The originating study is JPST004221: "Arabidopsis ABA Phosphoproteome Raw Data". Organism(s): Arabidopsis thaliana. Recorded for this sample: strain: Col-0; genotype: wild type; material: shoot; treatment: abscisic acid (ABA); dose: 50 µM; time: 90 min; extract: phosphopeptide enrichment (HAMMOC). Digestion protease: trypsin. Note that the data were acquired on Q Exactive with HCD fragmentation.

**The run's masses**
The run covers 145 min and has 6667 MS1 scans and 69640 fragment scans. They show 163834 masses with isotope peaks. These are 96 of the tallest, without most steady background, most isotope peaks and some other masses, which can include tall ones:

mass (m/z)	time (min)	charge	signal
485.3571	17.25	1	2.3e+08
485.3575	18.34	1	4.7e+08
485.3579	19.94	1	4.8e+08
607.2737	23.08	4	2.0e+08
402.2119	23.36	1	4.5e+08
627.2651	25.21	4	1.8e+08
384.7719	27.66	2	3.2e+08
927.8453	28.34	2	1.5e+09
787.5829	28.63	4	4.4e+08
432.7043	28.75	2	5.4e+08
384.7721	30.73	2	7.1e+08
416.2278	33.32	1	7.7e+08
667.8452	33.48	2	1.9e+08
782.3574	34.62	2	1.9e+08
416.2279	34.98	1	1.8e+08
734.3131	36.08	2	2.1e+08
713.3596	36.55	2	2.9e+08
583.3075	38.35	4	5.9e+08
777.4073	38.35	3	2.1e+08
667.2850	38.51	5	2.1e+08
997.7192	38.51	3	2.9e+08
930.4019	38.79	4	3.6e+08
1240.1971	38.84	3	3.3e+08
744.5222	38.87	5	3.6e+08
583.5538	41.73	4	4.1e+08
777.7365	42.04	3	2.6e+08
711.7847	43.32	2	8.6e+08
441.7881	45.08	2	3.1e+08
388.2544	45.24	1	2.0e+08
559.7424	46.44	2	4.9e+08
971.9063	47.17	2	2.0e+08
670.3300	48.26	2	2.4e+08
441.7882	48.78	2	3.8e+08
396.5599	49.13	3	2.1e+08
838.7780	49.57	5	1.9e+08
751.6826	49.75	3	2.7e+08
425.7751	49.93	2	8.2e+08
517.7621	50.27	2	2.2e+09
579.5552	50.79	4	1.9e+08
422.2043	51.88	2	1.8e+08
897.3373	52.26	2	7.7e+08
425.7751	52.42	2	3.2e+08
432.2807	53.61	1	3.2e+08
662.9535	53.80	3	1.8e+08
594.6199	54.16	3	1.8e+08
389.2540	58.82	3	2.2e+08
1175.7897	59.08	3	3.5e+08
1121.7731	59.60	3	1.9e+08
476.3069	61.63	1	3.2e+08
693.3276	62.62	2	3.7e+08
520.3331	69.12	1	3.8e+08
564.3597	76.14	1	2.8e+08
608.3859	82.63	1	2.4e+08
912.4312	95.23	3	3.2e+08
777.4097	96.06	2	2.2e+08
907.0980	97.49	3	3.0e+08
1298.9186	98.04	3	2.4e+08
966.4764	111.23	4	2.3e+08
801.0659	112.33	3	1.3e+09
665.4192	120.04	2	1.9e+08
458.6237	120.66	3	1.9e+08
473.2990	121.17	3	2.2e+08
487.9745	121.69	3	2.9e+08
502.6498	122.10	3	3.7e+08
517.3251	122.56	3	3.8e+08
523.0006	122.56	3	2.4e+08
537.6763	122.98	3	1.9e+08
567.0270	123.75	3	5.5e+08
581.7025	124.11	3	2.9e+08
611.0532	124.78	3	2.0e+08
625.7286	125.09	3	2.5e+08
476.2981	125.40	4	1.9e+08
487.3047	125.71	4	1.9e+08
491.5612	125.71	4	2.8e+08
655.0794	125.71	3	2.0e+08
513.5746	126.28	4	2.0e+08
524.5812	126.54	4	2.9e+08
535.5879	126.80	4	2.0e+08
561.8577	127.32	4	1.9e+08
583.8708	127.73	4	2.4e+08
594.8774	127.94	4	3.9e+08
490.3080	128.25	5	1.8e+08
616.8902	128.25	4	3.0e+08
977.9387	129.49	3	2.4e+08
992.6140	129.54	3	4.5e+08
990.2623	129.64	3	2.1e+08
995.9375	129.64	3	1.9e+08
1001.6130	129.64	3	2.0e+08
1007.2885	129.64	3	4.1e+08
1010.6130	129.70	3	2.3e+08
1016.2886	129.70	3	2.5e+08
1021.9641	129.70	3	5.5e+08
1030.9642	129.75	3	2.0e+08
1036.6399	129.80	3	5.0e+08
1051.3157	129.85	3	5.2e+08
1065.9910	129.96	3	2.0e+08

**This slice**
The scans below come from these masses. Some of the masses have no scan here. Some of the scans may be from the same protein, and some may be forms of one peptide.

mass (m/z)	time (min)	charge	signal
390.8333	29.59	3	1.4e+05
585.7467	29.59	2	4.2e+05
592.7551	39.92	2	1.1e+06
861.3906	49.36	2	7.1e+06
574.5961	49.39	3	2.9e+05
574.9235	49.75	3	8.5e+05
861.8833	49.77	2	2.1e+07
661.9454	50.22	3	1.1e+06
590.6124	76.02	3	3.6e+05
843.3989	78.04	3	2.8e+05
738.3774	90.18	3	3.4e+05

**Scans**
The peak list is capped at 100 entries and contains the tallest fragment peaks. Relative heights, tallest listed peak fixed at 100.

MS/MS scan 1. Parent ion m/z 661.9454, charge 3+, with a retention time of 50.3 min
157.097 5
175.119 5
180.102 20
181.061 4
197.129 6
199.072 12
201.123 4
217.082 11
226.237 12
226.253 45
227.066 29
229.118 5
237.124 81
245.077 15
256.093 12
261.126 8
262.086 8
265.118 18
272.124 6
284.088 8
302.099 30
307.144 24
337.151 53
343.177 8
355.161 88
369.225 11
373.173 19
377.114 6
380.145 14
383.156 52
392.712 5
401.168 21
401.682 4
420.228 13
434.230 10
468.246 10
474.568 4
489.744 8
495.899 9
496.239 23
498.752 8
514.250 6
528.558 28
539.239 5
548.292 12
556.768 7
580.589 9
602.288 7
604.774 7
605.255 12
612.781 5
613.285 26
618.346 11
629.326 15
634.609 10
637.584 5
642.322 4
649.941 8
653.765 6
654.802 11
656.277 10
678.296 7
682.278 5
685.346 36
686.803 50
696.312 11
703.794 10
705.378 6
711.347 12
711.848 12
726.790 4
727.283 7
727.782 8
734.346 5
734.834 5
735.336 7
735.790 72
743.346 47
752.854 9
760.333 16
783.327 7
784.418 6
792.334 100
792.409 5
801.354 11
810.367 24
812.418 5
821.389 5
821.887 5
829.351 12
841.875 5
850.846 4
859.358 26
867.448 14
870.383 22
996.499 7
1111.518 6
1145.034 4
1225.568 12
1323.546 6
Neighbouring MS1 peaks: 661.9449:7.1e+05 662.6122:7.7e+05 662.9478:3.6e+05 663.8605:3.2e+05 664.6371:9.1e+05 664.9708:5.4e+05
Annotation: y12²⁺ (792.33) | y11²⁺ (735.79) | b4-H2O (383.16) | y11-H3PO4²⁺ (686.80) | y12-H3PO4²⁺ (743.35) | y5 (685.35) | b3 (302.10) | b2-H2O (227.07) | y10-H3PO4²⁺ (613.29) | y2 (307.14) | b5-H2O (496.24) | y14²⁺ (870.38) | b4 (401.17) | a4 (373.17) | y12-CH4SO²⁺ (760.33) | b2 (245.08) | y7-H3PO4 (867.45) | y3 (420.23) | y9²⁺ (605.26) | y4 (548.29) | y10-H3PO4 (1225.57) | a2 (217.08) | parent-NH3³⁺ (656.28) | y11-CH4SO²⁺ (703.79) | y7-H3PO4²⁺ (434.23) | y14³⁺ (580.59) | b3-H2O (284.09) | y8-H3PO4²⁺ (498.75) | int M(ox)N (262.09) | int IM(ox) (261.13) | y11-NH3²⁺ M+1 (727.78) | y5²⁺ (343.18) | y11-NH3²⁺ (727.28) | y12-H2O²⁺ (783.33) | y8-H3PO4 (996.50) | y10 (1323.55) | int M(ox)ND (377.11) | int DGV (272.12) | y9-H3PO4 (1111.52) | b5 (514.25) | y10-NH3²⁺ (653.77) | y6 (784.42) | int HQLC(cam) (539.24) | y13²⁺ (841.88) | y6²⁺ (392.71) | y14-H3PO4²⁺ M+1 (821.89) | int GV (157.10) | y14-H3PO4²⁺ (821.39) | y11-H2O²⁺ (726.79)
Proposed peptides:
#1 EDGVIM(ox)NDET(ph)VHQLC(cam)K [high]
Source protein: Delta-aminolevulinic acid dehydratase 1, chloroplastic (HEMB1, Q9SFH9)

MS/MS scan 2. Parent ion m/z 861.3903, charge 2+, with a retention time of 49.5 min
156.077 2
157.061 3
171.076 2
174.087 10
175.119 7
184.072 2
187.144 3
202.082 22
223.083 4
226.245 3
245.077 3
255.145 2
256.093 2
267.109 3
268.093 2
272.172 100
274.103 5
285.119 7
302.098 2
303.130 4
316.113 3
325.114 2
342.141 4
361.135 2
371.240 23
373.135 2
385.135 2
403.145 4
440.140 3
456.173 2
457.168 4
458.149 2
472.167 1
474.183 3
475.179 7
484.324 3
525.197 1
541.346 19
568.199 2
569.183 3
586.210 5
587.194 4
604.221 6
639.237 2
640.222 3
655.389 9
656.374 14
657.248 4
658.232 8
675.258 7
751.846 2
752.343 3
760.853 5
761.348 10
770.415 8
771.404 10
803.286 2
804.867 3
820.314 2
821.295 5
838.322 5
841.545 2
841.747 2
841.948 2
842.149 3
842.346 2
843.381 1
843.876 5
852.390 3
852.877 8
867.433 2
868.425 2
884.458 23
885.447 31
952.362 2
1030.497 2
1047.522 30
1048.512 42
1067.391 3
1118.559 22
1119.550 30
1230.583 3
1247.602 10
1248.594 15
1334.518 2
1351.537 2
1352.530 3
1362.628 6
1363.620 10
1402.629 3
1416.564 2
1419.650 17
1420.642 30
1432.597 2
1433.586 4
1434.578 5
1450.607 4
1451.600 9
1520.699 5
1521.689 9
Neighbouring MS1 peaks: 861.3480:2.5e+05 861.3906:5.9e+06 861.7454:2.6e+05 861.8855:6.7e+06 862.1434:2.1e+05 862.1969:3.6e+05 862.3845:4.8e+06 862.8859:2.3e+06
Annotation: y2 (272.17) | y13 M+1 (1420.64) | y9 (1047.52) | y3 (371.24) | y8 (884.46) | y10 (1118.56) | b2 (202.08) | y5 (541.35) | y13 (1419.65) | a2 (174.09) | y11 (1247.60) | y6 (655.39) | parent-NH3²⁺ (852.88) | y7 (770.42) | b7-NH3 (658.23) | b3-H2O (285.12) | b5 (475.18) | b7 (675.26) | y1 (175.12) | y12 (1362.63) | b6 (604.22) | y14 (1520.70) | int TGD (274.10) | b8 (838.32) | y14²⁺ (760.85) | b6-H2O (586.21) | b14-NH3 M+1 (1434.58) | b8-NH3 (821.30) | b4-H2O (342.14) | b14-NH3 (1433.59) | b14 (1450.61) | b7-H2O (657.25) | b3 (303.13) | b6-NH3 (587.19) | b5-H2O (457.17) | int TGDE (403.15) | parent-H2O²⁺ (852.39) | y4 (484.32) | y14-NH3²⁺ (752.34) | b13 M+1 (1352.53) | y11-NH3 (1230.58) | b10 (1067.39) | y13-NH3 (1402.63) | int DEA (316.11) | int DE (245.08) | b5-NH3 (458.15) | y2-NH3 (255.15) | int GDEA (373.14) | b8-H2O (820.31) | b13-NH3 (1334.52) | y9-NH3 (1030.50) | int TGD-H2O (256.09) | b2-H2O (184.07) | y14-H2O²⁺ (751.85) | b13 (1351.54) | y8-NH3 (867.43) | int STGD (361.14) | int GDE (302.10) | b9 (952.36) | b14-H2O (1432.60)
Proposed peptides:
#1 NSTGDEAYNDNGLVPR [high]
Source protein: Delta-aminolevulinic acid dehydratase 1, chloroplastic (HEMB1, Q9SFH9)

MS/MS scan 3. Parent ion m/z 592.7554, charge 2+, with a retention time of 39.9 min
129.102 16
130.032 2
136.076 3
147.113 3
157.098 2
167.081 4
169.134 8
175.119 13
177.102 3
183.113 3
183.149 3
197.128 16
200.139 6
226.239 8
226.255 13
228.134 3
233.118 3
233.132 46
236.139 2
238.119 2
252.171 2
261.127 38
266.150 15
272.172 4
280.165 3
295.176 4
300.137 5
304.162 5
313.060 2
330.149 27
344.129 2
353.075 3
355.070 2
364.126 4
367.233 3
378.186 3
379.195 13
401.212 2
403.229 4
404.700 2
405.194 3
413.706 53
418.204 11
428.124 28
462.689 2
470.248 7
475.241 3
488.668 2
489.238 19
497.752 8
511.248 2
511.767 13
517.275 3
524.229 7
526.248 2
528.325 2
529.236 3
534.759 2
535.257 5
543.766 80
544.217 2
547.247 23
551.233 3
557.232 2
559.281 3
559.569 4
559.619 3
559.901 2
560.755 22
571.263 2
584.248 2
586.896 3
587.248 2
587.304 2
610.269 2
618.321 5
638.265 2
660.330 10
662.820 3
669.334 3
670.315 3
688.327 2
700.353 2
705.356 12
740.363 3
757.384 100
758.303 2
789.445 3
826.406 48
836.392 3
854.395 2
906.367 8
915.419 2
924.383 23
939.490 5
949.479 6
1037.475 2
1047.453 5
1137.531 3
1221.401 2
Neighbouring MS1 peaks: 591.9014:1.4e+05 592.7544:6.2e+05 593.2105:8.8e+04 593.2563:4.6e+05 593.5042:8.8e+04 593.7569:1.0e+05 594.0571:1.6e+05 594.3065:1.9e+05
Annotation: y6 (757.38) | parent-H3PO4²⁺ (543.77) | y7-H3PO4²⁺ (413.71) | y7-H3PO4 (826.41) | a2 (233.13) | b2 (261.13) | b3 (428.12) | b3-H3PO4 (330.15) | y4 (547.25) | y7 (924.38) | parent-CH4SO²⁺ (560.76) | b2-CH4SO (197.13) | y1 (175.12) | y6²⁺ (379.20) | y3 (418.20) | y5 (660.33) | y7-H2O (906.37) | y8-H3PO4²⁺ (470.25) | y8-H3PO4 (939.49) | y2 (304.16) | b3-CH4SO (364.13) | b6-H3PO4 (669.33) | y6-NH3 (740.36) | y4-H2O (529.24) | a5 (610.27) | y8 (1037.48) | b5 (638.27)
Proposed peptides:
#1 M(ox)LS(ph)PIENER [high]
Source protein: Cystatin/monellin superfamily protein (MUG13.8, Q9FF68)

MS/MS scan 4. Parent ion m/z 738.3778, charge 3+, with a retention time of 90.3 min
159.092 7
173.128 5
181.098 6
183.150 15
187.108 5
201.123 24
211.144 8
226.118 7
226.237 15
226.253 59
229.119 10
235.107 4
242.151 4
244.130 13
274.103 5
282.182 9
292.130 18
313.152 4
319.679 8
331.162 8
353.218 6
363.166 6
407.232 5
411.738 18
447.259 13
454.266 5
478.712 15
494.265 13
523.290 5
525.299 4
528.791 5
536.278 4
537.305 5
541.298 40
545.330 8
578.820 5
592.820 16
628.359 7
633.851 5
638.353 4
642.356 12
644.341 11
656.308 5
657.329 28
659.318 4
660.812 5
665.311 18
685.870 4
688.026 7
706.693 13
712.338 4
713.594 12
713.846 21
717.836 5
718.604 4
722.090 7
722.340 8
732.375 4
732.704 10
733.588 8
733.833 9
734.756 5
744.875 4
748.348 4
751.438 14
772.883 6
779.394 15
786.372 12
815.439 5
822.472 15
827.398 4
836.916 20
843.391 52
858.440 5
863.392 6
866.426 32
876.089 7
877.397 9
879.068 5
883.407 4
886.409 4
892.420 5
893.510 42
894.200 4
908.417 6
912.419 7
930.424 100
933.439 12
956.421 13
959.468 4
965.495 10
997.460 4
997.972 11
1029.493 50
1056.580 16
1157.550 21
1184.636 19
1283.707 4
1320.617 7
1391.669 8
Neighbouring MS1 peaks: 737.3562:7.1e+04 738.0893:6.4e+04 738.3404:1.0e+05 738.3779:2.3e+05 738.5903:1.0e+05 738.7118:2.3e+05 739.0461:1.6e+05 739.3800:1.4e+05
Annotation: y8 (930.42) | y7 (843.39) | y9 (1029.49) | b9 (893.51) | b5 (541.30) | y8-CH4SO (866.43) | y5 (657.33) | y10 (1157.55) | y15²⁺ (836.92) | b11 (1184.64) | b8²⁺ (411.74) | int YQ (292.13) | b11²⁺ (592.82) | b10 (1056.58) | b8 (822.47) | int PL-CO (183.15) | y14-H2O²⁺ (779.39) | b7 (751.44) | y4 (494.27) | b9²⁺ (447.26) | b2 (244.13) | y6 (786.37) | b12²⁺ (642.36) | int PIAAYQ (644.34) | y9-CH4SO (965.50) | parent-NH3³⁺ (732.70) | int PIA (282.18) | b6²⁺ (319.68) | b3 (331.16) | int PL (211.14) | b2-H2O (226.12) | y11 (1320.62) | y8-H2O (912.42) | int PIAA (353.22) | int AYQ (363.17) | b5-H2O (523.29) | int SGE (274.10) | y3 (407.23) | int VS (187.11) | b10²⁺ (528.79) | y11²⁺ (660.81) | b3-H2O (313.15) | int AY (235.11) | b12 (1283.71) | b6 (638.35) | b13²⁺ (685.87) | parent-H2O³⁺ (732.38)
Proposed peptides:
#1 DKSPLPIAAYQVSGEYSM(ox)IK [high]
Source protein: Delta-aminolevulinic acid dehydratase 1, chloroplastic (HEMB1, Q9SFH9)

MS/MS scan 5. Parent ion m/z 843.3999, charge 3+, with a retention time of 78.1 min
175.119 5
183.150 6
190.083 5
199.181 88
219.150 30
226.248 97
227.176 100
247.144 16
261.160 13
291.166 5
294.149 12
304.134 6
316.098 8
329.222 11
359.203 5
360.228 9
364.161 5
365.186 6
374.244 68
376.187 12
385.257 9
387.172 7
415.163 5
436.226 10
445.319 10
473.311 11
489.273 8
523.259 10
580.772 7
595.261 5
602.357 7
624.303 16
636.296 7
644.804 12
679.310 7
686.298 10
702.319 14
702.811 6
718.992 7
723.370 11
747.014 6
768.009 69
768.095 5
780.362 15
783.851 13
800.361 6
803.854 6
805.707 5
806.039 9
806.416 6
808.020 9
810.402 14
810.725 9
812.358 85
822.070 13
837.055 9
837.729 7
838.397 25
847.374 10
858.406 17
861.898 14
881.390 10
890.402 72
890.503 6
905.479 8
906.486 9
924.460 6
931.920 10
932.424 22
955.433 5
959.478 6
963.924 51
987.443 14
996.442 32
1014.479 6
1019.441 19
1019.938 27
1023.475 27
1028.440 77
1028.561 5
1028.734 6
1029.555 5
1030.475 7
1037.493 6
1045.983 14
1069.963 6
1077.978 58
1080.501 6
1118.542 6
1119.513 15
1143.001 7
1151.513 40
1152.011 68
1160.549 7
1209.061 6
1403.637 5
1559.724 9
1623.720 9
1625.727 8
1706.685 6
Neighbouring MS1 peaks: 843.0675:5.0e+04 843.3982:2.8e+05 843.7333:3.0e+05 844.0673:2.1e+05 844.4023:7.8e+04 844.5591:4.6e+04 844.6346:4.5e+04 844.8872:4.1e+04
Annotation: b2 (227.18) | a2 (199.18) | y15²⁺ (812.36) | y19²⁺ (1028.44) | y17²⁺ (890.40) | y21³⁺ (768.01) | y21²⁺ M+1 (1152.01) | b3 (374.24) | y20²⁺ (1077.98) | y18²⁺ (963.92) | y21²⁺ (1151.51) | y19-CH4SO²⁺ (996.44) | int FV-CO (219.15) | y10 (1023.48) | y19-NH3²⁺ (1019.94) | y8 (838.40) | y18-CH4SO²⁺ M+1 (932.42) | y19-H2O²⁺ (1019.44) | y17-CH4SO²⁺ (858.41) | int FV (247.14) | y6 (624.30) | y21-CH4SO²⁺ (1119.51) | y15-CH4SO²⁺ (780.36) | y13²⁺ (702.32) | y20-CH4SO²⁺ (1045.98) | y16²⁺ (861.90) | int LF (261.16) | y14²⁺ (783.85) | parent-CH4SO³⁺ (822.07) | y2 (294.15) | int FVE (376.19) | y12²⁺ (644.80) | b4 (473.31) | y7 (723.37) | a4 (445.32) | y18-CH4SO²⁺ (931.92) | y4 (436.23) | y17-H2O²⁺ (881.39) | y5 (523.26) | y22³⁺ M+1 (806.04) | y15 (1623.72) | int LFV (360.23) | int LFVE (489.27) | b8 (905.48) | y12-NH3²⁺ (636.30) | b5 (602.36) | y11 (1160.55) | y20³⁺ (718.99) | parent-NH3³⁺ (837.73) | y11²⁺ (580.77) | y21-NH3²⁺ (1143.00) | y10-CH4SO (959.48) | y15-NH3²⁺ (803.85) | b7 (806.42) | y3 (365.19) | int M(ox)GV (304.13) | y13 (1403.64) | y22³⁺ (805.71)
Proposed peptides:
#1 LLFVEM(ox)GVGYDQHGQDVTSAAM(ox)K [high]
Source protein: 50S ribosomal protein L34 (At1g29040, Q8LDL9)

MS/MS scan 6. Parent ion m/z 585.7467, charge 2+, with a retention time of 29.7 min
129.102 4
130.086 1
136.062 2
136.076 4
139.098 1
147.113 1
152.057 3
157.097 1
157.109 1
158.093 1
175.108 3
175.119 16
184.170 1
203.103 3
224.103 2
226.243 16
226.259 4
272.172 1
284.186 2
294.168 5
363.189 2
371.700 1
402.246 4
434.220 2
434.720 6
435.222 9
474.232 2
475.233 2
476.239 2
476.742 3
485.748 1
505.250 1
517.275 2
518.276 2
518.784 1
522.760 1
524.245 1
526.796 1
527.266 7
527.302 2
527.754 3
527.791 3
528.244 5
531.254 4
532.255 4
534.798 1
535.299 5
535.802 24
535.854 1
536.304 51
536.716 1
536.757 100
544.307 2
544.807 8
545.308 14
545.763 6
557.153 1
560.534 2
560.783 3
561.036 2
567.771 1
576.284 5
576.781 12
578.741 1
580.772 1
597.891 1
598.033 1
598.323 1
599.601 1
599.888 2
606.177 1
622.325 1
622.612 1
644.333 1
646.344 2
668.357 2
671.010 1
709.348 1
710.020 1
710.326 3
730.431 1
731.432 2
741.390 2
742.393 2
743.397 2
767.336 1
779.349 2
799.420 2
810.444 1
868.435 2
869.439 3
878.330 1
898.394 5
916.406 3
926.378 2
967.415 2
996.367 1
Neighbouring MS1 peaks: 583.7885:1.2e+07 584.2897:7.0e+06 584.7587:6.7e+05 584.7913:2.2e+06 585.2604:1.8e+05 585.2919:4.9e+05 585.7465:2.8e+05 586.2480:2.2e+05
Annotation: parent-H3PO4²⁺ (536.76) | y1 (175.12) | b7-H3PO4 (898.39) | b2 (294.17) | y5 (710.33) | y7-H3PO4 (916.41) | y6-H3PO4 (779.35) | b3-H3PO4 (363.19) | y1-H2O (157.11) | b7 (996.37) | y1-NH3 (158.09) | y4 (524.25)
Proposed peptides:
#1 RHS(ph)WSFDR [high]
Source protein: Autophagy-related protein 13b (ATG13B, F4J8V5)

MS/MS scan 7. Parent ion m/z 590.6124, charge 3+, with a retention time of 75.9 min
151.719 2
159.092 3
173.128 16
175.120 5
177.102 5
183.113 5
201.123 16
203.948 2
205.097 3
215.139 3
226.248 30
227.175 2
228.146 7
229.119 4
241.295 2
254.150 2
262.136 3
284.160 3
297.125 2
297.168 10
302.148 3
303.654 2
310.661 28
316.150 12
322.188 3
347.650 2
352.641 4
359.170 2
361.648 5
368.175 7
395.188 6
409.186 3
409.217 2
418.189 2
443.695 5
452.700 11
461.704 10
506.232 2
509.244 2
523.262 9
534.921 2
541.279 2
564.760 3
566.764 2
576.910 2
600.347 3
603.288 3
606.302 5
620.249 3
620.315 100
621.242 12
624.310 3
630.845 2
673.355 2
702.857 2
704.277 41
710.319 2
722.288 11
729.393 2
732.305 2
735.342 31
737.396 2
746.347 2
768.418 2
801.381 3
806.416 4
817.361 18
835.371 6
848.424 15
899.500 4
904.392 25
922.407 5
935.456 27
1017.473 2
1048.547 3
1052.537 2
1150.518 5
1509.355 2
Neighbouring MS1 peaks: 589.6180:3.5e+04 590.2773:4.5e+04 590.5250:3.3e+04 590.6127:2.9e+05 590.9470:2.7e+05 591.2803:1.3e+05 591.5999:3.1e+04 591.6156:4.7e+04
Annotation: y5 (620.32) | b6-H2O (704.28) | y6 (735.34) | y5²⁺ (310.66) | y8 (935.46) | b8-H2O (904.39) | b7-H2O (817.36) | int IS-CO (173.13) | int IS (201.12) | y7 (848.42) | int SLD (316.15) | b5 (621.24) | b6 (722.29) | b8-H2O²⁺ (452.70) | b8²⁺ (461.70) | b3-H3PO4 (297.17) | y4 (523.26) | y6²⁺ (368.18) | b2 (228.15) | b7 (835.37) | y1 (175.12) | b10 (1150.52) | b6²⁺ (361.65) | b8 (922.41) | int IS-H2O (183.11) | b6-H2O²⁺ (352.64) | int LD (229.12) | b6-H3PO4 (624.31) | y5-NH3²⁺ (302.15) | b7-H2O²⁺ (409.19) | int TI (215.14) | y5-NH3 (603.29) | y2 (322.19) | y9 (1048.55) | y4²⁺ (262.14) | b9-H2O (1017.47) | b7-H3PO4 (737.40) | y3 (409.22) | b7²⁺ (418.19) | b10-H3PO4 (1052.54) | y6-H2O²⁺ (359.17) | b9-H2O²⁺ (509.24) | y4-NH3 (506.23) | b10-H2O²⁺ (566.76)
Proposed peptides:
#1 RAS(ph)PETISLDPNSFR [high]
Source protein: Chaperone DnaJ-domain superfamily protein (C24_LOCUS2979, A0A5S9WG25)

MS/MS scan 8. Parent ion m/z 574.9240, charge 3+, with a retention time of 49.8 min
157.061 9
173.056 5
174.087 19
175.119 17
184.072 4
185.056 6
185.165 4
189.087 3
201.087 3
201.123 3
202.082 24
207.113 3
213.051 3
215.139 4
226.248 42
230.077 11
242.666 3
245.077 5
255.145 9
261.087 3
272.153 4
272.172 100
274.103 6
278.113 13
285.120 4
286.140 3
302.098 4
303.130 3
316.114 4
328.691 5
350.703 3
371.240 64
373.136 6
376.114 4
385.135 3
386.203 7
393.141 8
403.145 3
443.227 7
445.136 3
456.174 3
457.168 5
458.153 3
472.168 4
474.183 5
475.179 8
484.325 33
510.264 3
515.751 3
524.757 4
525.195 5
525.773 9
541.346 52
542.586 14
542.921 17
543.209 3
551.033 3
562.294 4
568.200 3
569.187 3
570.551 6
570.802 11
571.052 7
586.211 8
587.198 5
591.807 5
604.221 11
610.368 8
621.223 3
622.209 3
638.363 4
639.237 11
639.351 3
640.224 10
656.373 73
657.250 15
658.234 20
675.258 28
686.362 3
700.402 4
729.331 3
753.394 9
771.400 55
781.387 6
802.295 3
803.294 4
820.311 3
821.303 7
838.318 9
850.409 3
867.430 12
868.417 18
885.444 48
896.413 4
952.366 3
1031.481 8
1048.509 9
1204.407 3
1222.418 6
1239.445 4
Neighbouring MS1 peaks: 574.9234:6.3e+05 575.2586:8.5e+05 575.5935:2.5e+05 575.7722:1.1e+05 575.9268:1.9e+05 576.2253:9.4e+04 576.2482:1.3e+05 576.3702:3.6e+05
Against scan 2, this peptide measures about 0.98 Da heavier. The peaks in common include scan 2's b7, b8, b9, y1, y2, y3, y4 and y5. Moved by the same mass: scan 2's y6 to 656.37, y7 to 771.40, y8 to 885.44, y9 to 1048.51.
Annotation: y2 (272.17) | y6 (656.37) | y3 (371.24) | y7 (771.40) | y5 (541.35) | y8 (885.44) | y4 (484.33) | b7 (675.26) | b2 (202.08) | b7-NH3 (658.23) | a2 (174.09) | y8-NH3 (868.42) | y1 (175.12) | b7-H2O (657.25) | int YN (278.11) | y8-H2O (867.43) | int ND (230.08) | b6 (604.22) | b8 (838.32) | y7-H2O (753.39) | y9 (1048.51) | y2-NH3 (255.15) | b6-H2O (586.21) | b5 (475.18) | y9-NH3 (1031.48) | int YND (393.14) | b8-NH3 (821.30) | y8²⁺ (443.23) | y7²⁺ (386.20) | int TGD (274.10) | b12-NH3 (1222.42) | b2-NH3 (185.06) | int GDEA (373.14) | b6-NH3 (587.20) | int GD (173.06) | y6²⁺ (328.69) | b5-H2O (457.17) | int DE (245.08) | int DEA (316.11) | b3-H2O (285.12) | int GDE (302.10) | b2-H2O (184.07) | b12 (1239.45) | y9²⁺ (524.76) | y4²⁺ (242.67) | int TGDE (403.15) | b9 (952.37) | b8-H2O (820.31) | y6-NH3 (639.35) | y9-H2O²⁺ (515.75) | b5-NH3 (458.15) | int ST (189.09) | int EA (201.09) | int N(deam)GL (286.14) | b3 (303.13)
Proposed peptides:
#1 NSTGDEAYNDN(deam)GLVPR [high]
Source protein: Delta-aminolevulinic acid dehydratase 1, chloroplastic (HEMB1, Q9SFH9)

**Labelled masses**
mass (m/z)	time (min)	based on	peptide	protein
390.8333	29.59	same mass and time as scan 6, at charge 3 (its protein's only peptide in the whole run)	RHS(ph)WSFDR	ATG13B (rests on one peptide)
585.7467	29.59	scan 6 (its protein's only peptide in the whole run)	RHS(ph)WSFDR	ATG13B (rests on one peptide)
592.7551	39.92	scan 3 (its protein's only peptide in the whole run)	M(ox)LS(ph)PIENER	MUG13.8 (rests on one peptide)
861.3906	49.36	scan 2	NSTGDEAYNDNGLVPR	HEMB1
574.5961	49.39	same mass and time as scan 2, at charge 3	NSTGDEAYNDNGLVPR	HEMB1
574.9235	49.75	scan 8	NSTGDEAYNDN(deam)GLVPR	HEMB1
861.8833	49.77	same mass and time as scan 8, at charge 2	NSTGDEAYNDN(deam)GLVPR	HEMB1
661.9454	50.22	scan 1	EDGVIM(ox)NDET(ph)VHQLC(cam)K	HEMB1
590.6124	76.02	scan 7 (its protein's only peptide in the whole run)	RAS(ph)PETISLDPNSFR	Chaperone DnaJ-domain superfamily protein (A0A5S9WG25) (rests on one peptide)
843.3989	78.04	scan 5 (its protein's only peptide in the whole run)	LLFVEM(ox)GVGYDQHGQDVTSAAM(ox)K	50S ribosomal protein L34 (Q8LDL9) (rests on one peptide)
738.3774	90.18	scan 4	DKSPLPIAAYQVSGEYSM(ox)IK	HEMB1

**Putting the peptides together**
- Scans 1, 2, 4 and 8: 3 peptides of Delta-aminolevulinic acid dehydratase 1, chloroplastic (HEMB1, Q9SFH9). These scans cover residues 188-203, 237-252 and 365-384 of its 430 residues.